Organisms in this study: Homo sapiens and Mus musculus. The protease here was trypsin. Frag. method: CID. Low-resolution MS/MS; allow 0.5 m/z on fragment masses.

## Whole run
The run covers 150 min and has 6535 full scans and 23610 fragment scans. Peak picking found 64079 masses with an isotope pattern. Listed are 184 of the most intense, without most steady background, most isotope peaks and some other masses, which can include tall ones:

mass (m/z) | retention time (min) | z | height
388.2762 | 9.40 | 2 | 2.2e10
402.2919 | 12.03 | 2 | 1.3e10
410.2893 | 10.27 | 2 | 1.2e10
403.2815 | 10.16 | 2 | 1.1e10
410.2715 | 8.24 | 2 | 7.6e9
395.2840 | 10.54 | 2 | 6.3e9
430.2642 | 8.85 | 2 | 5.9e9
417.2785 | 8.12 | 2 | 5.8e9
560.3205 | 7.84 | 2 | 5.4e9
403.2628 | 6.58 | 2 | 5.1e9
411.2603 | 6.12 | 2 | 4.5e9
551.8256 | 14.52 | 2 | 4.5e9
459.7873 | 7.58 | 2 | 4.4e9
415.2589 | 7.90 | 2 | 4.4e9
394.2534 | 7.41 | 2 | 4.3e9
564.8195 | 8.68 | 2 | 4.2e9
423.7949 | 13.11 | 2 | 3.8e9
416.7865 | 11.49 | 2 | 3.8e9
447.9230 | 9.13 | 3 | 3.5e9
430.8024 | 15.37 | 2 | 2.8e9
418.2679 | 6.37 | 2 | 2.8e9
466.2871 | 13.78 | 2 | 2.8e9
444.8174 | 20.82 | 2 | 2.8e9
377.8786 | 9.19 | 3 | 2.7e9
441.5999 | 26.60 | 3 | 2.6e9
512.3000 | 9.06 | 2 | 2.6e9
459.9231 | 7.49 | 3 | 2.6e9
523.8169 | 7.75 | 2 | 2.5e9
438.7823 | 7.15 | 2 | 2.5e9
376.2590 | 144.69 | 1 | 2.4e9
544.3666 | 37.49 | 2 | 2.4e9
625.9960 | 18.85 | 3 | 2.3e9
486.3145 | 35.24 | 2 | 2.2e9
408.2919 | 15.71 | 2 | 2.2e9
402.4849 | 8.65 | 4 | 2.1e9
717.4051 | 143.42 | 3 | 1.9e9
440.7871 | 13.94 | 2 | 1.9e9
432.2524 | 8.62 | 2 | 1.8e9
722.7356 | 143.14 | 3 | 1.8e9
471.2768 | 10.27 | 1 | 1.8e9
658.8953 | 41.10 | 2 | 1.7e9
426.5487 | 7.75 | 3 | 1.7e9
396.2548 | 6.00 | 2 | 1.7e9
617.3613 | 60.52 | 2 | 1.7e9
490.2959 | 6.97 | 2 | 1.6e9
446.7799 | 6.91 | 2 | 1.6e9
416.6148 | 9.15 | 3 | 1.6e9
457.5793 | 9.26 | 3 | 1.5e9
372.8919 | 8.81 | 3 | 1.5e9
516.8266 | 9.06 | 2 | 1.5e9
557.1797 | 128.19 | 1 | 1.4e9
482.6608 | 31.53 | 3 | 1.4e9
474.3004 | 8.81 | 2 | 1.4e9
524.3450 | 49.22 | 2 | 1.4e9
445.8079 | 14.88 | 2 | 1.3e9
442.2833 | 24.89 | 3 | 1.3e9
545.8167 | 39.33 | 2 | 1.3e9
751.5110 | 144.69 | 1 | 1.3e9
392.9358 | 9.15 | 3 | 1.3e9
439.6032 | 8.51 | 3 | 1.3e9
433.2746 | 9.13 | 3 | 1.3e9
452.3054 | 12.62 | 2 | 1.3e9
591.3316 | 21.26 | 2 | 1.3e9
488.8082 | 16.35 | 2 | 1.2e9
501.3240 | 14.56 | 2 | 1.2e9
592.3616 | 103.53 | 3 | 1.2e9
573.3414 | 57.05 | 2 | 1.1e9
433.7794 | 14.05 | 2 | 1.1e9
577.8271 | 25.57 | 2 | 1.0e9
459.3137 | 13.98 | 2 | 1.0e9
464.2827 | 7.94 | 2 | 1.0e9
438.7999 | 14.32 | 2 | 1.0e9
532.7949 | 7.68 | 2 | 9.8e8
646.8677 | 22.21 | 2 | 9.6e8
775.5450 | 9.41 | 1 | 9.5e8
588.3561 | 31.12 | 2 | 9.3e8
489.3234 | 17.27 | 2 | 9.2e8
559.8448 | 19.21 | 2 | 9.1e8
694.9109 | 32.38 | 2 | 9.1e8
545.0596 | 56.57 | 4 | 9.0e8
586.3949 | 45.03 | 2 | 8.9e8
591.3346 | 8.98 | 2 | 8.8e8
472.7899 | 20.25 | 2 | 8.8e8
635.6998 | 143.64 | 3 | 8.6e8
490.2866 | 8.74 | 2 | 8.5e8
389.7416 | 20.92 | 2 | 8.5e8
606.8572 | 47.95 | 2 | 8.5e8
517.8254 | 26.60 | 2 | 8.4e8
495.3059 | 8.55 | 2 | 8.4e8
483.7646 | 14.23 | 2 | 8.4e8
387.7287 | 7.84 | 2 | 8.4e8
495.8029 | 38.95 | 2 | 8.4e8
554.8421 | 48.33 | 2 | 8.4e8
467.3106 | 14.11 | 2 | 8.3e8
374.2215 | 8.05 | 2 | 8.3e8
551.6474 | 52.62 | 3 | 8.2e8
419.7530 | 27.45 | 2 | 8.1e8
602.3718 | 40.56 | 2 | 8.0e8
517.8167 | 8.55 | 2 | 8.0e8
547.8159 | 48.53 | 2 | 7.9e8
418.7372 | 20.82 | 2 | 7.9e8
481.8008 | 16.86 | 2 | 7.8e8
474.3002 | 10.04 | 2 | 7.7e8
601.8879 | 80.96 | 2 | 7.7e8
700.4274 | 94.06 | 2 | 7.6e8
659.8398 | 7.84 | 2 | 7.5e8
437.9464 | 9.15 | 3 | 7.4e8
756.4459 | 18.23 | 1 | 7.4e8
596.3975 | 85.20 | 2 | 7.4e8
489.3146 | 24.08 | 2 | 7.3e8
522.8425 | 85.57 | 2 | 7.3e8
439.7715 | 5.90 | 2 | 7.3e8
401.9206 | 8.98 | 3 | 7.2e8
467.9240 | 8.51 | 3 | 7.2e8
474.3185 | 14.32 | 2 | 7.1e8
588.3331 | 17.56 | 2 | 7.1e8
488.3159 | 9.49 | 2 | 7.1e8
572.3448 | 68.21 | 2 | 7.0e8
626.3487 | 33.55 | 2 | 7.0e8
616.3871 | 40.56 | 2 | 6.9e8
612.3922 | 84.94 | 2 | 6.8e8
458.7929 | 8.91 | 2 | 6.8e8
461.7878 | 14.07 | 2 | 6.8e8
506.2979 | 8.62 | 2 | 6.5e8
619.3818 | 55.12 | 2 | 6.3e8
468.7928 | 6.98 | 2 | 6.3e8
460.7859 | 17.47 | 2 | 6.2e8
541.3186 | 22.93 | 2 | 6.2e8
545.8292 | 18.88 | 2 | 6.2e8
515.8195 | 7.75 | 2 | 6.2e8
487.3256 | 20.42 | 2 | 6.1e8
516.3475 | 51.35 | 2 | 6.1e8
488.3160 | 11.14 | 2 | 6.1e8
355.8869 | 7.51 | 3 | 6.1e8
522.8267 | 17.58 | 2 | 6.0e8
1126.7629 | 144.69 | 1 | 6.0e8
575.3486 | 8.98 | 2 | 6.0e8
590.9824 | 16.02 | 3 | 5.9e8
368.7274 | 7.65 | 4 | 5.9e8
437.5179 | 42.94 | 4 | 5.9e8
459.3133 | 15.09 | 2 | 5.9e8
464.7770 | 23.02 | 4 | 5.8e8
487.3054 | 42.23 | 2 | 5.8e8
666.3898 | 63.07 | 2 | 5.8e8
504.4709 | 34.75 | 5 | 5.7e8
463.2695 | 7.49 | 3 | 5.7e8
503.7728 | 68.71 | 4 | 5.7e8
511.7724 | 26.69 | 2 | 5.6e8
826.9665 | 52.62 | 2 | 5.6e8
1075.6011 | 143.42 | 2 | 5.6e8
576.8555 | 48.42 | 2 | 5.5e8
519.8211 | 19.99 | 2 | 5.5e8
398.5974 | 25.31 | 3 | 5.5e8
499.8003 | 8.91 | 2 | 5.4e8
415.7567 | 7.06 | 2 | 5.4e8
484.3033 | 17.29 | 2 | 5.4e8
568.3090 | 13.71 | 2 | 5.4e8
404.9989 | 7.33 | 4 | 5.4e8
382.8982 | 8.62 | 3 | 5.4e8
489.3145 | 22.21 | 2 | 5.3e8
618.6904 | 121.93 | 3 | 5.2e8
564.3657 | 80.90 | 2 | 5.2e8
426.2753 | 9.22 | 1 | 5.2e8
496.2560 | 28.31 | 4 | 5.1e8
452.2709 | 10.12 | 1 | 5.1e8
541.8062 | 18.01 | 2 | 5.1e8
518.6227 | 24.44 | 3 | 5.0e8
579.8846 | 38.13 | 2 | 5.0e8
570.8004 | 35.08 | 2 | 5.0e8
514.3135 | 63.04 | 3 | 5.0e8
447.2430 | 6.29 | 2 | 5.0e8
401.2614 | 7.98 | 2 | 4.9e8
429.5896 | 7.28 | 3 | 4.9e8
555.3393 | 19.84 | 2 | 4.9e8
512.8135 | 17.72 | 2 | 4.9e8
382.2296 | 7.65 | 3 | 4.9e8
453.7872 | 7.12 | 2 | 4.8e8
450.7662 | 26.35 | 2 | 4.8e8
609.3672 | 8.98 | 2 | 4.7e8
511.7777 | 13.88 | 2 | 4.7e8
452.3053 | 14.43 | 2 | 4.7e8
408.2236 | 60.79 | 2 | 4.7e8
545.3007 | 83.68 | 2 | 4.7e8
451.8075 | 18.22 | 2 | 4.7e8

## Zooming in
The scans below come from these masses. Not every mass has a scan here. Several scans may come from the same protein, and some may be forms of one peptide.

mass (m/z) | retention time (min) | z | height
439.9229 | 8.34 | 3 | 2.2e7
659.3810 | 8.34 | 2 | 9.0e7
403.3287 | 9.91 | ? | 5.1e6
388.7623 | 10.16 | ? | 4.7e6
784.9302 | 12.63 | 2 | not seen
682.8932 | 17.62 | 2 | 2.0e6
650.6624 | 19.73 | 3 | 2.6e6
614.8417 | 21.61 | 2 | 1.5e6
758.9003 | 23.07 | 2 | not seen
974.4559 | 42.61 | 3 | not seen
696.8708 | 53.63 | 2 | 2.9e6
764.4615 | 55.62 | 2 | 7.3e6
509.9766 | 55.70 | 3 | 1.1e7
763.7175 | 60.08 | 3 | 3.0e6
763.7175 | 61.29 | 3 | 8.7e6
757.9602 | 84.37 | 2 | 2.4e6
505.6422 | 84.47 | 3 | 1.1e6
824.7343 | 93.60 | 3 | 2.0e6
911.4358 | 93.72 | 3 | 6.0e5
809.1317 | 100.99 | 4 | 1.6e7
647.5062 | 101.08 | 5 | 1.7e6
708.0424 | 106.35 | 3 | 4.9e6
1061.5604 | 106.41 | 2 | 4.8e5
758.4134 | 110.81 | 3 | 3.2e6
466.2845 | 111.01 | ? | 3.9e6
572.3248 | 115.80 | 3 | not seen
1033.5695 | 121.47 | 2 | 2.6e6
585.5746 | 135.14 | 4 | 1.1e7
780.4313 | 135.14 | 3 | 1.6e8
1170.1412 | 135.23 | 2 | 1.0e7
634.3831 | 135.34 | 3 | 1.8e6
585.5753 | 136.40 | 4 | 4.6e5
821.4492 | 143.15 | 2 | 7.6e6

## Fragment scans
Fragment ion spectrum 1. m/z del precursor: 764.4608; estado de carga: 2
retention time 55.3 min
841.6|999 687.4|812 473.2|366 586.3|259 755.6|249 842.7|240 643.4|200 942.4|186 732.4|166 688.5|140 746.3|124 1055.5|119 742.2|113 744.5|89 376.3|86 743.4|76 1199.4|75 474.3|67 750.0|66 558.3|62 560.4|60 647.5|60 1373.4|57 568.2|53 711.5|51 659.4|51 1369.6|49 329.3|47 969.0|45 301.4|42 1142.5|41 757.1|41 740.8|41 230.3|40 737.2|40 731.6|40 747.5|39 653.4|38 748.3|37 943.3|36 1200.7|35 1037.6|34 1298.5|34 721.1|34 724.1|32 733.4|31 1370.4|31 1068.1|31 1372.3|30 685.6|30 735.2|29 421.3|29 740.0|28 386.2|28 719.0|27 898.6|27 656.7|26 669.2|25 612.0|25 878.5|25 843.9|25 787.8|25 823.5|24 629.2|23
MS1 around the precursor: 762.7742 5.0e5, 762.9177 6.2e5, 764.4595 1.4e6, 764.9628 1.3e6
Best hit: [TMT6plex]-VGSLTPPSSPK[TMT6plex]
Certainty: very strong
Annotation:
y6: 841.6
b5: 687.4
y2 or b3: 473.2
b4: 586.3
prec-H2O²⁺: 755.6
y6 M+1: 842.7
y7: 942.4
b5 M+1: 688.5
y8 or b9: 1055.5
y5: 744.5
y1: 376.3
a4: 558.3
y3: 560.4
b4-H2O: 568.2
a5: 659.4
b1: 329.3
y9: 1142.5
y7 M+1: 943.3
y6²⁺: 421.3
b2: 386.2
b5-H2O: 669.2
y6-H2O: 823.5

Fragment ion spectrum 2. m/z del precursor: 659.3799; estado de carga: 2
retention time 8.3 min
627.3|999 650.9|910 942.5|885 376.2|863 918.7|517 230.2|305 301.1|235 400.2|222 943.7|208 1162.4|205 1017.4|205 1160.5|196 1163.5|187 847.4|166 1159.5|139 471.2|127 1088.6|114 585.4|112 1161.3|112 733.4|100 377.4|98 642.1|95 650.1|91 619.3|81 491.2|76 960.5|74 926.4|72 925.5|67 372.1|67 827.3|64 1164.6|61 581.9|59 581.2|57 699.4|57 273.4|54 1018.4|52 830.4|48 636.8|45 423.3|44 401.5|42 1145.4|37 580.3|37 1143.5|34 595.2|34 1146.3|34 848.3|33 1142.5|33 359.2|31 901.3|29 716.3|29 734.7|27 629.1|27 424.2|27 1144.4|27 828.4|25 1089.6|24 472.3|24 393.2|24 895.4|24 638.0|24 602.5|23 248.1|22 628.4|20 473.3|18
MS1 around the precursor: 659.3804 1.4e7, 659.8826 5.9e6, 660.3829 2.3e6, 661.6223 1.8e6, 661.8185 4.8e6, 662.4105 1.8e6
Best hit: [TMT6plex]-AVANNQDK[TMT6plex]
Certainty: very strong
Annotation:
b7: 942.5
y1: 376.2
b1: 301.1
b2: 400.2
b7 M+1: 943.7
y7: 1017.4
y5: 847.4
b3: 471.2
b4: 585.4
y4: 733.4
y1 M+1: 377.4
prec-H2O²⁺: 650.1
y3: 619.3
y2: 491.2
a2: 372.1
b6: 827.3
b5: 699.4
y7 M+1: 1018.4
y5-NH3: 830.4
y5 M+1: 848.3
y1-NH3: 359.2
y6-NH3: 901.3
y4-NH3: 716.3
b6 M+1: 828.4
b3 M+1: 472.3

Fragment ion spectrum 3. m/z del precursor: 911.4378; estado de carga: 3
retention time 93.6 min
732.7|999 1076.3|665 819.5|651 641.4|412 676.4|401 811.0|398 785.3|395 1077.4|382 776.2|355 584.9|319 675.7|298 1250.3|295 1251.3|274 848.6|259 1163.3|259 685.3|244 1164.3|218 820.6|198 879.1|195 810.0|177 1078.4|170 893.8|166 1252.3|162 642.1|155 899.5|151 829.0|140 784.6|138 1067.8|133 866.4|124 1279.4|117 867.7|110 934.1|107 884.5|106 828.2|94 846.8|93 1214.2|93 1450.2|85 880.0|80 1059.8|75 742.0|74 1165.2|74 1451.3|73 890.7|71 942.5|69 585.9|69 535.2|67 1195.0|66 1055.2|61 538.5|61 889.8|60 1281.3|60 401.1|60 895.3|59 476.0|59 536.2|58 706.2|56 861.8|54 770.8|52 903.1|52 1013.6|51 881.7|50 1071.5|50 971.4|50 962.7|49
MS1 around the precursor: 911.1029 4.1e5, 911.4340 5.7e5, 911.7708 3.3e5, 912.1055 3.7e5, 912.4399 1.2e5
Best hit: [TMT6plex]-AVHSEGMQVLSLSSPLC[Carbamidomethyl]DDGEDR with an M+1 precursor
Certainty: very strong
Annotation:
b12-H2O²⁺ or b12-NH3²⁺: 732.7
y9: 1076.3
b14-H2O²⁺: 819.5
b10²⁺: 641.4
y22³⁺: 811.0
b13²⁺: 785.3
y9 M+1: 1077.4
b13-H2O²⁺ or b13-NH3²⁺: 776.2
b9²⁺: 584.9
b11-H2O²⁺: 675.7
y11: 1250.3
y11 M+1: 1251.3
y10: 1163.3
b11²⁺: 685.3
y10 M+1: 1164.3
y7: 866.4
b22²⁺: 1279.4
b14²⁺: 828.2
b8²⁺: 535.2
y9²⁺: 538.5
y3-H2O: 401.1
y4: 476.0
y6: 706.2
b17²⁺: 1013.6

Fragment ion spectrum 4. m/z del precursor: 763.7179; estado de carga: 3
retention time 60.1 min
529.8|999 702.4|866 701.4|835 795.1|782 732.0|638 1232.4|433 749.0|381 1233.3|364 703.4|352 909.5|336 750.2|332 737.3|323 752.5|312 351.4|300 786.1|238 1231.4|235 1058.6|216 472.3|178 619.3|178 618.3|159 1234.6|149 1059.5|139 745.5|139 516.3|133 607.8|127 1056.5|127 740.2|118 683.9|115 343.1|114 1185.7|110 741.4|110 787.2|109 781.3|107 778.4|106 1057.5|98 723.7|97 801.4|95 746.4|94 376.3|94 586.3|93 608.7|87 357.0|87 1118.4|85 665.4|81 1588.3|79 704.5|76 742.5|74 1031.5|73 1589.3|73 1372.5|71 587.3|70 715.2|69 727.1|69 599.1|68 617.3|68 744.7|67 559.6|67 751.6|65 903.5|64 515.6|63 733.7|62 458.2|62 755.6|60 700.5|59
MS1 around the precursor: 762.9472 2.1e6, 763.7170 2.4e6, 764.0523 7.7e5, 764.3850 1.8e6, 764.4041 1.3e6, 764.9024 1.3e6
Best hit: [TMT6plex]-DIC[Carbamidomethyl]IGN[Deamidated]QSNPC[Carbamidomethyl]VPNNK[TMT6plex]
Certainty: strong
Lower-ranked matches: [TMT6plex]-DIC[Carbamidomethyl]IGNQ[Deamidated]SNPC[Carbamidomethyl]VPNNK[TMT6plex] (very weak)
Too few site-determining ions to place the modification firmly.
Annotation, taking the likeliest candidate:
y4: 701.4
b12²⁺: 795.1
b9: 1232.4
b9 M+1: 1233.3
y4²⁺: 351.4
b12-H2O²⁺: 786.1
y2-H2O: 472.3
b3: 618.3
b11²⁺: 745.5
b7²⁺: 516.3
b9-H2O²⁺: 607.8
y1: 376.3
y8²⁺ or y3-H2O: 586.3
b8: 1118.4
b10²⁺: 665.4
b7: 1031.5
y11²⁺: 751.6
b6: 903.5
b2: 458.2

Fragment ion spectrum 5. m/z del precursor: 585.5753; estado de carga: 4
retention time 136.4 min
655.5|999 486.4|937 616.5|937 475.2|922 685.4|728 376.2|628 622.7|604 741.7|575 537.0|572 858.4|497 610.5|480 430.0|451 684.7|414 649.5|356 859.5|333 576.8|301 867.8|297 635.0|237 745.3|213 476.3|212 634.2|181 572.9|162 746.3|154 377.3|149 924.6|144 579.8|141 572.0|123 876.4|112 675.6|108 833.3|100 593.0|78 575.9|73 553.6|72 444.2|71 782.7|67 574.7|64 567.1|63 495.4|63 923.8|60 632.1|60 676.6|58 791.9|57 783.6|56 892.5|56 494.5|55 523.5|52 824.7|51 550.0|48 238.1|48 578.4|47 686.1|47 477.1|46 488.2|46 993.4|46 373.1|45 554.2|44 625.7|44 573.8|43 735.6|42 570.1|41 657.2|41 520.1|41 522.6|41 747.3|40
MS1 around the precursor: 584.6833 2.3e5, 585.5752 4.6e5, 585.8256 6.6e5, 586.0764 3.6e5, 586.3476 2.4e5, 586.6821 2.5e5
Best hit: [TMT6plex]-EASDIILTDDNFTSIVK[TMT6plex]
Certainty: very strong
Annotation:
y2: 475.2
y10²⁺: 685.4
y1: 376.2
y11²⁺: 741.7
b8²⁺: 537.0
b6: 858.4
b2: 430.0
b6 M+1: 859.5
y8²⁺: 576.8
b14-H2O²⁺ or b14-NH3²⁺: 867.8
b5: 745.3
y2 M+1: 476.3
y9²⁺: 634.2
y1 M+1: 377.3
b14²⁺: 876.4
y4 or y10-H2O²⁺: 675.6
b13²⁺: 833.3
y2²⁺: 238.1

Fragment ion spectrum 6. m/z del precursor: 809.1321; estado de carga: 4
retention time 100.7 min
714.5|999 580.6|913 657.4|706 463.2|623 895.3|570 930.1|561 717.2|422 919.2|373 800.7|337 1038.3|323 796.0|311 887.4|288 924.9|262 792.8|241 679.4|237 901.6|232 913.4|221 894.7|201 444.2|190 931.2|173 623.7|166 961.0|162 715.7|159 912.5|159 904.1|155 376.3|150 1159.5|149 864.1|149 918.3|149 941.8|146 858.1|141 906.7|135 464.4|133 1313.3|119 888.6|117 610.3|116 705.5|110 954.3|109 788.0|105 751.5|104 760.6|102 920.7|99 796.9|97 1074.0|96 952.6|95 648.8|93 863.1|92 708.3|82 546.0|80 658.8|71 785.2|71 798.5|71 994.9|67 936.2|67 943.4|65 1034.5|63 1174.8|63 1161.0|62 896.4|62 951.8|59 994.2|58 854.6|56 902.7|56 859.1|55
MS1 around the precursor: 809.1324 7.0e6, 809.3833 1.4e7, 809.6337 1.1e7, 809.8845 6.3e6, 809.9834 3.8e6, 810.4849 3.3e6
Best hit: [TMT6plex]-TSQQNVSNASEGSTWNPFDDDNFSK[TMT6plex]
Certainty: very strong
Annotation:
y10²⁺: 714.5
y9²⁺ or b4-NH3: 657.4
y2: 463.2
y14²⁺: 930.1
b12²⁺: 717.2
y16²⁺: 1038.3
b6: 887.4
y13²⁺: 901.6
b16²⁺: 961.0
b15²⁺: 904.1
y1: 376.3
b9: 1159.5
y12²⁺: 858.1
y2 M+1: 464.4
b6 M+1: 888.6
y3: 610.3
y6: 954.3
b13-H2O²⁺: 751.5
b13²⁺: 760.6
y17²⁺ or b18-H2O²⁺: 1074.0
y15²⁺: 994.9

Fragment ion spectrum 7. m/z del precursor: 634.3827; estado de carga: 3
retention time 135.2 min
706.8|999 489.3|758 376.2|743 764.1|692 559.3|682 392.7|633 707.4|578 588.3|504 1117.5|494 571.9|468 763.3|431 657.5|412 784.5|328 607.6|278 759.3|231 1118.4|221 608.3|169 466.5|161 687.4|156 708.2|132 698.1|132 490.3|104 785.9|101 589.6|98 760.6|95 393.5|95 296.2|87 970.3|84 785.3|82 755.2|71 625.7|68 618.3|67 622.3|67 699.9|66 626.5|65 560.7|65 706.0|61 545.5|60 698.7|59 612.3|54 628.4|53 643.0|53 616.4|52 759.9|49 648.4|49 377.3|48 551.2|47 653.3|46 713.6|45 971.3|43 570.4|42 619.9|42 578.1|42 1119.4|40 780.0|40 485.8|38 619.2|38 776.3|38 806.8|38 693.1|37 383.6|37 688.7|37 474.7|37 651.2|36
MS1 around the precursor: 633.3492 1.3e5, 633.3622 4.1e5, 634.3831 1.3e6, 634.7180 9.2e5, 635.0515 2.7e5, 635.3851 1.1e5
Best hit: [TMT6plex]-PM[Oxidation]LTAPNFPVVIK[TMT6plex]
Certainty: very strong
Annotation:
b11²⁺: 706.8
y2: 489.3
y1: 376.2
a3 or b8²⁺: 559.3
y5²⁺: 392.7
y3: 588.3
b8: 1117.5
y8²⁺: 571.9
b12²⁺: 763.3
b10²⁺: 657.5
y5: 784.5
b5: 759.3
b8 M+1: 1118.4
b9²⁺: 608.3
y6²⁺: 466.5
y4: 687.4
b11-H2O²⁺: 698.1
y2 M+1: 490.3
b7: 970.3
y1 M+1: 377.3
b7 M+1: 971.3
b7²⁺: 485.8

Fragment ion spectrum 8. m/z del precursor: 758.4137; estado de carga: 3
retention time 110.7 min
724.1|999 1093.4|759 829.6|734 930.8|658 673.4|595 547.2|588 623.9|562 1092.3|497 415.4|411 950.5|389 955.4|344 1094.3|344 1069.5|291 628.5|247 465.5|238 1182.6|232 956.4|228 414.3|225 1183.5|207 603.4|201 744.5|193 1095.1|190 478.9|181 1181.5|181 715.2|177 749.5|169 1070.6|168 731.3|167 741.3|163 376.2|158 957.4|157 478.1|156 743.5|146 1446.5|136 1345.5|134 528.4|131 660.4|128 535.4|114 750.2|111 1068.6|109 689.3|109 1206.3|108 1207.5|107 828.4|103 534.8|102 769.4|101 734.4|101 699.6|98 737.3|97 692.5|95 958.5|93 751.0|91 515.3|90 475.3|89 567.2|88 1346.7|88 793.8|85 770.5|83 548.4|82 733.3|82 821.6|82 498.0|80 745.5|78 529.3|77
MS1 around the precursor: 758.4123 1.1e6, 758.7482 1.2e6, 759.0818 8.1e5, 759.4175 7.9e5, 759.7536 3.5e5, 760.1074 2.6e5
Best hit: [TMT6plex]-IGQLQGEIIPTSFYHQGR
Certainty: very strong
Annotation:
y12²⁺: 724.1
y9²⁺: 547.2
y9: 1092.3
b7: 955.4
b7 M+1: 956.4
y10²⁺: 603.4
b9: 1181.5
a5: 741.3
b3: 528.4
b8: 1068.6
b5: 769.4
y8²⁺: 498.0

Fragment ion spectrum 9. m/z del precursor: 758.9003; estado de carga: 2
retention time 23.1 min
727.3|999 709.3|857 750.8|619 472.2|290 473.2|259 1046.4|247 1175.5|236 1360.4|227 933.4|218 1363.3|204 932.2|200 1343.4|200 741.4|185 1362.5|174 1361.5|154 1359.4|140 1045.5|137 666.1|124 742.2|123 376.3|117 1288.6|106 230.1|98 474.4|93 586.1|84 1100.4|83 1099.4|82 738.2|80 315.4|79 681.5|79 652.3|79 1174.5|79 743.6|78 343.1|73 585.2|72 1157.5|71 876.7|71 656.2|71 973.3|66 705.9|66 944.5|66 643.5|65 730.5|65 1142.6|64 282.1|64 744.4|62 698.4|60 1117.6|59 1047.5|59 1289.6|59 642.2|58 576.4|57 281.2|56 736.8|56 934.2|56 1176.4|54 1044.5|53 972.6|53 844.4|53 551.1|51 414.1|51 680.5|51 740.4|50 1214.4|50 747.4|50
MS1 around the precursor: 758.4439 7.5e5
Best hit: [TMT6plex]-LELGNSQQNER
Certainty: very strong
Annotation:
prec-NH3²⁺: 750.8
b2: 472.2
y8: 932.2
y9: 1045.5
b8: 1099.4
b5-H2O: 738.2
y10: 1174.5
b1: 343.1
b3: 585.2
y10-NH3: 1157.5
y5-H2O: 656.2
b4: 642.2

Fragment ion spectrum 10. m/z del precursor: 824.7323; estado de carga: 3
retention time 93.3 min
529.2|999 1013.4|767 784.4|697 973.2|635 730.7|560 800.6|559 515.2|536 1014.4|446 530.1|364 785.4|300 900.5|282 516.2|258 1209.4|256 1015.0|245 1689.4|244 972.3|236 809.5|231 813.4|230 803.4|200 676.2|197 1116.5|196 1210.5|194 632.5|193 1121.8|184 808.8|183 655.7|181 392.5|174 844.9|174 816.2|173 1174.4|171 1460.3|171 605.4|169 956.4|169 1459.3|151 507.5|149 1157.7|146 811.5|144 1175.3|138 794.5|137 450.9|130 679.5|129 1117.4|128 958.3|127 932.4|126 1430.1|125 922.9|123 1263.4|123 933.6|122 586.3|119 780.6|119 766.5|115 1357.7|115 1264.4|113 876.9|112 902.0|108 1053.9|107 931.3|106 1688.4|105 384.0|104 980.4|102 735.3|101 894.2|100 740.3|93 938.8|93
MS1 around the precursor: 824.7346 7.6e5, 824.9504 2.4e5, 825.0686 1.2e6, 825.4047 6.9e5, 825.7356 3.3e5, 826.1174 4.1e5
Best hit: [TMT6plex]-GEVPQC[Carbamidomethyl]LPVFC[Carbamidomethyl]GDPGTPAEGR
Certainty: very strong
Annotation:
y5: 529.2
b7: 1013.4
y8: 784.4
y14²⁺: 730.7
b3: 515.2
b7 M+1: 1014.4
y5 M+1: 530.1
y8 M+1: 785.4
b6: 900.5
b16²⁺: 972.3
y11: 1116.5
y12²⁺: 632.5
b13²⁺: 844.9
b9²⁺: 605.4
y10: 956.4
y11 M+1: 1117.4
y12: 1263.4
y12 M+1: 1264.4
y17²⁺: 931.3
b5: 740.3

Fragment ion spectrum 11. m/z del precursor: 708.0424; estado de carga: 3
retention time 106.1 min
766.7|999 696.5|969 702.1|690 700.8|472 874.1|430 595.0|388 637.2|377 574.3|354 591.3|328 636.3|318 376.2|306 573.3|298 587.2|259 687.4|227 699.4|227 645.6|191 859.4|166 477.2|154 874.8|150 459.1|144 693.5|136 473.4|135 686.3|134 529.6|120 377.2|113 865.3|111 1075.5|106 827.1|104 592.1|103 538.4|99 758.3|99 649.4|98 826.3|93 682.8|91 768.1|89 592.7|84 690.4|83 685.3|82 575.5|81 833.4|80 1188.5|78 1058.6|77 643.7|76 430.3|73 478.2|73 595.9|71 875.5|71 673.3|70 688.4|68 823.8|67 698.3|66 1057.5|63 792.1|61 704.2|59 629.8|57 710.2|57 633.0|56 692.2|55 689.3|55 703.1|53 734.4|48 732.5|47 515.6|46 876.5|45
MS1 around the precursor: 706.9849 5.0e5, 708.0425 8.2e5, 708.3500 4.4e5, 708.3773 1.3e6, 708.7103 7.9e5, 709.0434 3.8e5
Best hit: [TMT6plex]-DC[Carbamidomethyl]SGPLSELTELNTK[TMT6plex]
Certainty: very strong
Annotation:
b12²⁺: 766.7
prec-H2O³⁺: 702.1
b11-H2O²⁺: 700.8
b14²⁺: 874.1
b9²⁺: 595.0
b3-H2O or y3-NH3: 574.3
y3: 591.3
b10-H2O²⁺: 636.3
y1: 376.2
y3-H2O: 573.3
y4-NH3: 687.4
b10²⁺: 645.6
b6: 859.4
y2: 477.2
b8: 1075.5
b8²⁺: 538.4
b4: 649.4
y5: 833.4
b9: 1188.5
y4-NH3 M+1: 688.4
y4: 704.2

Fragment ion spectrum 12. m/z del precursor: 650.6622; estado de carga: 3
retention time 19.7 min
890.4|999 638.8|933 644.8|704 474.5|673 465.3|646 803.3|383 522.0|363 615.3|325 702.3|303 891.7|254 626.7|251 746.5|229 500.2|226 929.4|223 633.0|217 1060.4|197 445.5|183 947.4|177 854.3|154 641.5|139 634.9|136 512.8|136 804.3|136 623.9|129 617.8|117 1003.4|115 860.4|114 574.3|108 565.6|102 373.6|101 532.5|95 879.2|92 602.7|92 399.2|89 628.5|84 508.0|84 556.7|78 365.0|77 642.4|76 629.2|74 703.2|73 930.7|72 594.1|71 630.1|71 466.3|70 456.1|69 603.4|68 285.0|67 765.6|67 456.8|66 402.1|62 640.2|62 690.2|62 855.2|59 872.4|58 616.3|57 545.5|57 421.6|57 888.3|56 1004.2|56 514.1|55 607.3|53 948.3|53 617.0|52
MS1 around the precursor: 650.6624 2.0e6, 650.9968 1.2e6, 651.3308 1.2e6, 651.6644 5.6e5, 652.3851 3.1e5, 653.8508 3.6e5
Best hit: [TMT6plex]-SQSLTNSLSTSDTSHR
Certainty: very strong
Annotation:
y8: 890.4
prec-H2O³⁺: 644.8
b7²⁺: 474.5
y7: 803.3
b8-H2O²⁺: 522.0
y5: 615.3
y6: 702.3
b5: 746.5
y4: 500.2
b7-H2O: 929.4
b8: 1060.4
y8²⁺ or b2: 445.5
b7: 947.4
y7 M+1: 804.3
y9: 1003.4
b6: 860.4
b9²⁺: 574.3
b9-H2O²⁺: 565.6
y11²⁺: 602.7
y3: 399.2
y6 M+1: 703.2
y5 M+1: 616.3
b15²⁺: 888.3
b7 M+1: 948.3

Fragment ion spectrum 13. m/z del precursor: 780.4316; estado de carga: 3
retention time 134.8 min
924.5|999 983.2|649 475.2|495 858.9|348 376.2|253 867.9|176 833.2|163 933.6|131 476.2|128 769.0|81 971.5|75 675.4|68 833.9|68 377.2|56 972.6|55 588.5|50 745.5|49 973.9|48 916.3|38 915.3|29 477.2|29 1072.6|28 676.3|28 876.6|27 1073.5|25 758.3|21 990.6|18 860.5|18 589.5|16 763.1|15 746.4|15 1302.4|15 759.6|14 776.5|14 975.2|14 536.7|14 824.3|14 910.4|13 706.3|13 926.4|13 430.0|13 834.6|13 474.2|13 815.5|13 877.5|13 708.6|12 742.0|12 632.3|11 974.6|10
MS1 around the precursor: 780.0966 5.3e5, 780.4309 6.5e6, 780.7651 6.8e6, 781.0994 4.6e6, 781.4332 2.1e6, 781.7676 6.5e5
Same neutral mass as scan 5, at another charge, but 2 min earlier. The peaks in common include that scan's b5, b13²⁺, b14²⁺, y1 and y2.
Best hit: [TMT6plex]-EASDIILTDDNFTSIVK[TMT6plex]
Certainty: very strong
Annotation:
b15-H2O²⁺: 924.5
y2: 475.2
y1: 376.2
b14-H2O²⁺ or b14-NH3²⁺: 867.9
b13²⁺: 833.2
y2 M+1: 476.2
b7: 971.5
y4: 675.4
y1 M+1: 377.2
b7 M+1: 972.6
y3: 588.5
b5: 745.5
b8: 1072.6
y4 M+1: 676.3
b14²⁺: 876.6
y3 M+1: 589.5
b5 M+1: 746.4

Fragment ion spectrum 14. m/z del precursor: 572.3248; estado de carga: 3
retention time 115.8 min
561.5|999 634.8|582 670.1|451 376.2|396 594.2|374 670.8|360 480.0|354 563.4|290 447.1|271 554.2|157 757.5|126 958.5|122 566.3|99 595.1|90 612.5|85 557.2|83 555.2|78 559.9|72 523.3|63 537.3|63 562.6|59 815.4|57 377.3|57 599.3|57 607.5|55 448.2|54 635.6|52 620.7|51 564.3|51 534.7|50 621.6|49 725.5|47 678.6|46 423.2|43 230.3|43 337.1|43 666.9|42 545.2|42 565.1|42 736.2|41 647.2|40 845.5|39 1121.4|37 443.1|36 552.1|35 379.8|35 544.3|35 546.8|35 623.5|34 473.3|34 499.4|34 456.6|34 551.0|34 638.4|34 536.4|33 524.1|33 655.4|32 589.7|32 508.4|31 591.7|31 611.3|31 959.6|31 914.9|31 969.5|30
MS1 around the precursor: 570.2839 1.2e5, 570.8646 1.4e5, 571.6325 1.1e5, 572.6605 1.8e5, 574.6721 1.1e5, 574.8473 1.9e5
Best hit: [TMT6plex]-C[Carbamidomethyl]QIDVLYFAK[TMT6plex]
Certainty: very strong
Annotation:
b7²⁺: 561.5
b8²⁺: 634.8
b9²⁺: 670.1
y1: 376.2
y3: 594.2
b6²⁺: 480.0
y2: 447.1
y4: 757.5
b6: 958.5
prec-H2O³⁺: 566.3
y3 M+1: 595.1
y1 M+1: 377.3
y8²⁺: 599.3
y2 M+1: 448.2
b5²⁺: 423.2
b7: 1121.4
b6 M+1: 959.6
y6: 969.5

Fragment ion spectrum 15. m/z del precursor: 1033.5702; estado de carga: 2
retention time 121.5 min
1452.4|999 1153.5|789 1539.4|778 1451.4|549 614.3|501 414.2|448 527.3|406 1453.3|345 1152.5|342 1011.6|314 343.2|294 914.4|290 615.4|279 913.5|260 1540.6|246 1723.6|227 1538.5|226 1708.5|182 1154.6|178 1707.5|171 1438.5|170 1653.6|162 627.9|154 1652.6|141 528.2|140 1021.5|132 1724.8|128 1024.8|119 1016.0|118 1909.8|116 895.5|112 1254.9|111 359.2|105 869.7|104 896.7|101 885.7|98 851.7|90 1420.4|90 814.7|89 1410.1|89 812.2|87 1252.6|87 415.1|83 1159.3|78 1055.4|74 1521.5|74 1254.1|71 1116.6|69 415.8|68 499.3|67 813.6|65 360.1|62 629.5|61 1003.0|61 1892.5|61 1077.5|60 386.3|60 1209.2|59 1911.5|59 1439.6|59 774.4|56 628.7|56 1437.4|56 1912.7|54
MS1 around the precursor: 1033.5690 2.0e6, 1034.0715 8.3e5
Best hit: not identified

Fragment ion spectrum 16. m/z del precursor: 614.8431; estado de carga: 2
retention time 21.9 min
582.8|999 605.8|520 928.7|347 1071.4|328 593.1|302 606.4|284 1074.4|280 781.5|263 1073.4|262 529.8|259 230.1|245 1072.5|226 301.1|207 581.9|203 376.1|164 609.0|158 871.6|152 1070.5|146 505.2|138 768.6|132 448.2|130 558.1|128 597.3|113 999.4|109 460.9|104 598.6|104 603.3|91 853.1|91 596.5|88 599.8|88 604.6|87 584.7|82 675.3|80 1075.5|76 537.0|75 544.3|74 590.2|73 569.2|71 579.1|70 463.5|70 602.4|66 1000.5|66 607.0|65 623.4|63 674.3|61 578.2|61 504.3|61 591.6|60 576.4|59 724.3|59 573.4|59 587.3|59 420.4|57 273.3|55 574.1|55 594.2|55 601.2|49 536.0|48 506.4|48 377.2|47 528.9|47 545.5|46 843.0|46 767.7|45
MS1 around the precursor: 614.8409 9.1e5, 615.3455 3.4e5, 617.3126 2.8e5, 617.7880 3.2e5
Best hit: [TMT6plex]-AFGTC[Carbamidomethyl]SK[TMT6plex]
Certainty: very strong
Annotation:
prec-H2O²⁺: 605.8
y6: 928.7
y5: 781.5
b1: 301.1
y1: 376.1
b3: 505.2
b2: 448.2
b6: 853.1
y3: 623.4
y4: 724.3
a2: 420.4
a1: 273.3
b3 M+1: 506.4
y1 M+1: 377.2

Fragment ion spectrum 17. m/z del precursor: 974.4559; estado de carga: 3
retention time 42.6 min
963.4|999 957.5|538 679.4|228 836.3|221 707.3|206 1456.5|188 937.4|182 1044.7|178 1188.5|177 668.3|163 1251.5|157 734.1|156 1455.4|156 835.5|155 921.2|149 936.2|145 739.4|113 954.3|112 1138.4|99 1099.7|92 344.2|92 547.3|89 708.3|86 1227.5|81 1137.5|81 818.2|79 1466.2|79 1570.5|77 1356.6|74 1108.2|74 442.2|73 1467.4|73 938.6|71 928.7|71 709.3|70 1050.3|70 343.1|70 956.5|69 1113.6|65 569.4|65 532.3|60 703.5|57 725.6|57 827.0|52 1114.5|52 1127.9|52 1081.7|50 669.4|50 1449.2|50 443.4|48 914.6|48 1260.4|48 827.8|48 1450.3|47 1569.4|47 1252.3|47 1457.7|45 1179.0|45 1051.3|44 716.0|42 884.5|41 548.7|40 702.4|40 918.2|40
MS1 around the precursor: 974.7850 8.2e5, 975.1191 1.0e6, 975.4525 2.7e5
Best hit: [TMT6plex]-NPQVASTWNEVNTNSNTQC[Carbamidomethyl]GSNNR
Certainty: very strong
Annotation:
b13²⁺: 836.3
y6: 707.3
b19²⁺: 1188.5
y11: 1251.5
y13²⁺: 734.1
y7: 835.5
y8: 936.2
b5: 739.4
b1: 344.2
y5: 547.3
y6 M+1: 708.3
b9: 1227.5
y10: 1137.5
y7-NH3: 818.2
b10: 1356.6
b18²⁺: 1108.2
y9: 1050.3
b8: 1113.6
b13-H2O²⁺: 827.0
b8 M+1: 1114.5
b21²⁺: 1260.4
y11 M+1: 1252.3
y9 M+1: 1051.3

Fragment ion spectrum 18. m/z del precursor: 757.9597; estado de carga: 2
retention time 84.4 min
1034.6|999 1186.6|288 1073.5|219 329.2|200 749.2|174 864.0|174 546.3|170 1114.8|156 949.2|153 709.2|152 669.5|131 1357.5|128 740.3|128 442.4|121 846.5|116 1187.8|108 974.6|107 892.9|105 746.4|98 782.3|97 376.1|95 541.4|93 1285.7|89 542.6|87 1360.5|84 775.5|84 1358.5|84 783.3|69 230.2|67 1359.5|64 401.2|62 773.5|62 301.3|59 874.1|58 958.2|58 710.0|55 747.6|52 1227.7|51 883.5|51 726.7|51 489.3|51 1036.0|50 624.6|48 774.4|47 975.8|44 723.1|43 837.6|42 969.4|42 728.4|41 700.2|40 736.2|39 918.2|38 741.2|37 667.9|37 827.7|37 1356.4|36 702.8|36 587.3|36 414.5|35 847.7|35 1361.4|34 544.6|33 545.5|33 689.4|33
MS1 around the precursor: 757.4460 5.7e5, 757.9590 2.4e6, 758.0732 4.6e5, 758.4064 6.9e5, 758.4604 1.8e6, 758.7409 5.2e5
Best hit: [TMT6plex]-VIVQASTGELLR
Certainty: very strong
Annotation:
y11: 1186.6
y10: 1073.5
b1: 329.2
prec-H2O²⁺: 749.2
b4: 669.5
b2: 442.4
y8: 846.5
y9: 974.6
b3: 541.4
y7: 775.5
y3: 401.2
a1: 301.3
b10: 1227.7
y5: 587.3

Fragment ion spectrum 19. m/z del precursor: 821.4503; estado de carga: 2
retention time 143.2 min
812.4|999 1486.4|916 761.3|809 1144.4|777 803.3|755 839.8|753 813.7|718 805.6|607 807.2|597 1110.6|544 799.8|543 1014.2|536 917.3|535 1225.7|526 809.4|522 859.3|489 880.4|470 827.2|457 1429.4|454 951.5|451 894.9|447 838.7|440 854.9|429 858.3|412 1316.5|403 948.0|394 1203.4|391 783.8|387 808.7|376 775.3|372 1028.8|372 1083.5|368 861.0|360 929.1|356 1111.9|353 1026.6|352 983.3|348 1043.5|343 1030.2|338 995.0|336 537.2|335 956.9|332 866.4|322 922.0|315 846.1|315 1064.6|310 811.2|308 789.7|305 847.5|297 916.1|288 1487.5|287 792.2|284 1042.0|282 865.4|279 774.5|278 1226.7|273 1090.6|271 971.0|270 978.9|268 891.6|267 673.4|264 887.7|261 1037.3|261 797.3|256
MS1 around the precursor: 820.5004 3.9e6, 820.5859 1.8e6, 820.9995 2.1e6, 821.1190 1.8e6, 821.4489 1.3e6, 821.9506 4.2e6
Best hit: not identified

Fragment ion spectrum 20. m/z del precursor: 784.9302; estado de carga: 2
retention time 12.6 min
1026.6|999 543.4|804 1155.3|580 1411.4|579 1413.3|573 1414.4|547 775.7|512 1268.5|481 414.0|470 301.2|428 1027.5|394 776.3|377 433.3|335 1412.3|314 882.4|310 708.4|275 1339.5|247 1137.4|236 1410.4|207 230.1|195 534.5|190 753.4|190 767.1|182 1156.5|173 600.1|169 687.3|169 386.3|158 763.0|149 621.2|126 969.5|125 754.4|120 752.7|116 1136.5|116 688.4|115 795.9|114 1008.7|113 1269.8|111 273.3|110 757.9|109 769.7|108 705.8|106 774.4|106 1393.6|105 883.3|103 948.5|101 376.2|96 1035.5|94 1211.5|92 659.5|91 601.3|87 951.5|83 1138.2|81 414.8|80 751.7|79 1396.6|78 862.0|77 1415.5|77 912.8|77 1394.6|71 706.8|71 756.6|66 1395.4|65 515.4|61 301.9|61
Best hit: [TMT6plex]-AIEGSSSSSTGK[TMT6plex]
Certainty: very strong
Annotation:
y9: 1026.6
b3: 543.4
y10: 1155.3
prec-H2O²⁺: 775.7
y11: 1268.5
b2: 414.0
b1: 301.2
y9 M+1: 1027.5
y2: 433.3
y7: 882.4
y5: 708.4
y3: 534.5
y10 M+1: 1156.5
b4: 600.1
b5: 687.3
a2: 386.3
y4: 621.2
y8: 969.5
b10: 1136.5
a1: 273.3
b6: 774.4
y7 M+1: 883.3
b8: 948.5
y1: 376.2
b9: 1035.5
a5: 659.5
b4 M+1: 601.3
y8-H2O: 951.5
b6-H2O: 756.6
a3: 515.4

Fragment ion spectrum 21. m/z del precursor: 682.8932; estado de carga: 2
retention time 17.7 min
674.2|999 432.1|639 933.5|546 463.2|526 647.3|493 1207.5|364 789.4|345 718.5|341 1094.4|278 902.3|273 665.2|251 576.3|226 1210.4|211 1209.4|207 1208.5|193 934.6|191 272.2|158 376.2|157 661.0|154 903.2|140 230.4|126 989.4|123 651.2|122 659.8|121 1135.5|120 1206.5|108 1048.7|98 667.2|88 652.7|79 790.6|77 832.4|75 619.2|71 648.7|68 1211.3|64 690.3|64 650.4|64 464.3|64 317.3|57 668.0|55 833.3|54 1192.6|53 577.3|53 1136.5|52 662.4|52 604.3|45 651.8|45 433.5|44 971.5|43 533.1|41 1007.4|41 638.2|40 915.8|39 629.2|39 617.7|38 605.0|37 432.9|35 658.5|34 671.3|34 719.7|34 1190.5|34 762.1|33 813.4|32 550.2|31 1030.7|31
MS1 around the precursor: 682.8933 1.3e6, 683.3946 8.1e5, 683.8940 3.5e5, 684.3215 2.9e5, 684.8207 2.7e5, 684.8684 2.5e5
Best hit: [TMT6plex]-SDTNAAISK[TMT6plex]
Certainty: very strong
Annotation:
prec-H2O²⁺: 674.2
b2: 432.1
y7: 933.5
y2: 463.2
y4: 647.3
b6: 789.4
y5: 718.5
b7: 902.3
y3: 576.3
y7 M+1: 934.6
y1: 376.2
b7 M+1: 903.2
b8: 989.4
y8: 1048.7
y6: 832.4
a5: 690.3
y2 M+1: 464.3
y3 M+1: 577.3
b8-H2O: 971.5
b4-H2O: 629.2

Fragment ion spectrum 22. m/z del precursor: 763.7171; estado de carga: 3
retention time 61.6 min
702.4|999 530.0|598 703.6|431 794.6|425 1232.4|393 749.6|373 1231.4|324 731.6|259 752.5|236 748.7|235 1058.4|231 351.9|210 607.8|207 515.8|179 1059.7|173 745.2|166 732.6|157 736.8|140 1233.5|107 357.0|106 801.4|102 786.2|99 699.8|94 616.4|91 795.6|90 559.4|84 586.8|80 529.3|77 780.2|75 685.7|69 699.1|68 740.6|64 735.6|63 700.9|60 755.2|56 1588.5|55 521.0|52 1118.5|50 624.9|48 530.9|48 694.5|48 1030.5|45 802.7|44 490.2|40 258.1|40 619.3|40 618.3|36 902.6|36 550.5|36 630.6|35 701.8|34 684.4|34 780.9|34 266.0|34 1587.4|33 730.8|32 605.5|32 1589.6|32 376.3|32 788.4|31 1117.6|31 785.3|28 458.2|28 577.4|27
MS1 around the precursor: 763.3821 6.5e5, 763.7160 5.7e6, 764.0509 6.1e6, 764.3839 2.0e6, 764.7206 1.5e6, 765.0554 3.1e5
Same precursor as scan 4, but 2 min later. A modification may sit on another residue here, which would move the fragments between the two sites. The peaks in common include that scan's b2, b3, b7²⁺, b11²⁺, b12²⁺, y1 and y4²⁺.
Best hit: [TMT6plex]-DIC[Carbamidomethyl]IGNQSNPC[Carbamidomethyl]VPN[Deamidated]NK[TMT6plex]
Certainty: moderate
Lower-ranked matches: [TMT6plex]-DIC[Carbamidomethyl]IGNQSNPC[Carbamidomethyl]VPNN[Deamidated]K[TMT6plex] (very weak)
Too few site-determining ions to place the modification firmly.
Annotation, taking the likeliest candidate:
y4: 702.4
y7²⁺: 530.0
b12²⁺: 794.6
b9: 1231.4
b4: 731.6
y7: 1058.4
y4²⁺: 351.9
b9-H2O²⁺ or b9-NH3²⁺: 607.8
b7²⁺: 515.8
b11²⁺: 745.2
b4 M+1: 732.6
y5: 801.4
b9²⁺: 616.4
b8²⁺: 559.4
y8²⁺: 586.8
y10²⁺: 694.5
b7: 1030.5
y2: 490.2
b3: 618.3
b6: 902.6
b8-H2O²⁺: 550.5
y9²⁺: 630.6
y4-H2O: 684.4
y3: 605.5
y1: 376.3
b5: 788.4
b8: 1117.6
b2: 458.2

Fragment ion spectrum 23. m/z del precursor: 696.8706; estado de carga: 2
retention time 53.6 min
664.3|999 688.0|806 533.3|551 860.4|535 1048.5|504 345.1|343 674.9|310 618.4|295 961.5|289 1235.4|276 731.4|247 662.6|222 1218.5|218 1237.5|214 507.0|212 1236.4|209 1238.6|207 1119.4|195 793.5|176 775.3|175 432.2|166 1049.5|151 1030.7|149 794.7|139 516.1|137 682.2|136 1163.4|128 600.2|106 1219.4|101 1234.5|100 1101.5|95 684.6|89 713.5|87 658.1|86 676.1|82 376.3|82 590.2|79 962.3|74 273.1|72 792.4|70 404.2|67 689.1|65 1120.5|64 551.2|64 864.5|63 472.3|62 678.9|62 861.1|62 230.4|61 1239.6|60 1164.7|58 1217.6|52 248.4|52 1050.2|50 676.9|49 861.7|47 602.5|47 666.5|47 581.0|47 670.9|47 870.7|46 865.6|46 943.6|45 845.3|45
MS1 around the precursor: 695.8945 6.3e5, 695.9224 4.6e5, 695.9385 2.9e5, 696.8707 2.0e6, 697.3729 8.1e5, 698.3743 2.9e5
Best hit: [TMT6plex]-DSWLETSAVR
Certainty: very strong
Annotation:
prec-H2O²⁺: 688.0
y5: 533.3
b5: 860.4
y9: 1048.5
y3 or b1: 345.1
b3: 618.4
y8 or b6: 961.5
b4: 731.4
b9: 1218.5
b8: 1119.4
y7: 775.3
y4 or b2: 432.2
y9 M+1: 1049.5
b3-H2O: 600.2
b9 M+1: 1219.4
b8-H2O: 1101.5
b4-H2O: 713.5
a3: 590.2
a2: 404.2
b8 M+1: 1120.5

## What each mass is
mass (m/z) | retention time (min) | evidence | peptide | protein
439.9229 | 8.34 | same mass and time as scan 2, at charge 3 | [TMT6plex]-AVANNQDK[TMT6plex] | Uchl1
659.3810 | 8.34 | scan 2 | [TMT6plex]-AVANNQDK[TMT6plex] | Uchl1
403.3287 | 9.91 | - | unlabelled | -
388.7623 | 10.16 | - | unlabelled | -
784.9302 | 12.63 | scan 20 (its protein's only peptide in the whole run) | [TMT6plex]-AIEGSSSSSTGK[TMT6plex] | Las1l (rests on one peptide)
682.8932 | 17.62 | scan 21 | [TMT6plex]-SDTNAAISK[TMT6plex] | Akap9
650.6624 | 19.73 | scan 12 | [TMT6plex]-SQSLTNSLSTSDTSHR | Syn3
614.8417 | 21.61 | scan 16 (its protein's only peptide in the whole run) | [TMT6plex]-AFGTC[Carbamidomethyl]SK[TMT6plex] | Wdr35 (rests on one peptide)
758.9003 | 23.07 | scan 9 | [TMT6plex]-LELGNSQQNER | Akap9
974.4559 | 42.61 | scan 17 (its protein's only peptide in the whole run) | [TMT6plex]-NPQVASTWNEVNTNSNTQC[Carbamidomethyl]GSNNR | Pcm1 (rests on one peptide)
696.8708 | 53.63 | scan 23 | [TMT6plex]-DSWLETSAVR | Akap9
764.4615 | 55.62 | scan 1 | [TMT6plex]-VGSLTPPSSPK[TMT6plex] | Aak1
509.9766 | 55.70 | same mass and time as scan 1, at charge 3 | [TMT6plex]-VGSLTPPSSPK[TMT6plex] | Aak1
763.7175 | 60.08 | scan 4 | [TMT6plex]-DIC[Carbamidomethyl]IGN[Deamidated]QSNPC[Carbamidomethyl]VPNNK[TMT6plex] (site uncertain) | Grin2b
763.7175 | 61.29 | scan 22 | [TMT6plex]-DIC[Carbamidomethyl]IGNQSNPC[Carbamidomethyl]VPN[Deamidated]NK[TMT6plex] (site uncertain) | Grin2b
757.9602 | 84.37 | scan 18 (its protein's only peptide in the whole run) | [TMT6plex]-VIVQASTGELLR | Cdk5r2 (rests on one peptide)
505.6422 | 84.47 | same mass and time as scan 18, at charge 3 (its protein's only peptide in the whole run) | [TMT6plex]-VIVQASTGELLR | Cdk5r2 (rests on one peptide)
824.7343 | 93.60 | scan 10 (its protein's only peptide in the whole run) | [TMT6plex]-GEVPQC[Carbamidomethyl]LPVFC[Carbamidomethyl]GDPGTPAEGR | Csmd1 (rests on one peptide)
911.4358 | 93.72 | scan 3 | [TMT6plex]-AVHSEGMQVLSLSSPLC[Carbamidomethyl]DDGEDR with an M+1 precursor | Akap9
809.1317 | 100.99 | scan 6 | [TMT6plex]-TSQQNVSNASEGSTWNPFDDDNFSK[TMT6plex] | Aak1
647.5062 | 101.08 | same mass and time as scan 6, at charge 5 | [TMT6plex]-TSQQNVSNASEGSTWNPFDDDNFSK[TMT6plex] | Aak1
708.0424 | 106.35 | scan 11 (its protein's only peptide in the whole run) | [TMT6plex]-DC[Carbamidomethyl]SGPLSELTELNTK[TMT6plex] | Bnip1 (rests on one peptide)
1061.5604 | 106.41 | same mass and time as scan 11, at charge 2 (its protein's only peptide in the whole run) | [TMT6plex]-DC[Carbamidomethyl]SGPLSELTELNTK[TMT6plex] | Bnip1 (rests on one peptide)
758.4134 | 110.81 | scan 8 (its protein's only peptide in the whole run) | [TMT6plex]-IGQLQGEIIPTSFYHQGR | Adam23 (rests on one peptide)
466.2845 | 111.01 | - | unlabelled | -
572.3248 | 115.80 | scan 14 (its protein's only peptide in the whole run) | [TMT6plex]-C[Carbamidomethyl]QIDVLYFAK[TMT6plex] | Mocs2 (rests on one peptide)
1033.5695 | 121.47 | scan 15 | unlabelled | -
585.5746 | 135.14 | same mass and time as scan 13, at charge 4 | [TMT6plex]-EASDIILTDDNFTSIVK[TMT6plex] | Atp2b1 (or a close relative)
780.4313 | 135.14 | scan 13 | [TMT6plex]-EASDIILTDDNFTSIVK[TMT6plex] | Atp2b1 (or a close relative)
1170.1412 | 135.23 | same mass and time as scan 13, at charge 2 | [TMT6plex]-EASDIILTDDNFTSIVK[TMT6plex] | Atp2b1 (or a close relative)
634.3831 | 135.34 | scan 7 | [TMT6plex]-PM[Oxidation]LTAPNFPVVIK[TMT6plex] | Syn3
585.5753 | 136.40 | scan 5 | [TMT6plex]-EASDIILTDDNFTSIVK[TMT6plex] | Atp2b1 (or a close relative)
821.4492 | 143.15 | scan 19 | unlabelled | -

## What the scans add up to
- Scans 1 and 6: 2 peptides of AP2-associated protein kinase 1 (Aak1, Q3UHJ0). These scans cover residues 614-624 and 679-703 of its 959 residues.
- Scans 3, 9, 21 and 23: 4 peptides of A-kinase anchor protein 9 (Akap9, Q70FJ1). These scans cover residues 357-367, 390-399, 456-464 and 2846-2868 of its 3797 residues.
- Scans 7 and 12: 2 peptides of Synapsin-3 (Syn3, Q8JZP2). These scans cover residues 235-247 and 538-553 of its 579 residues.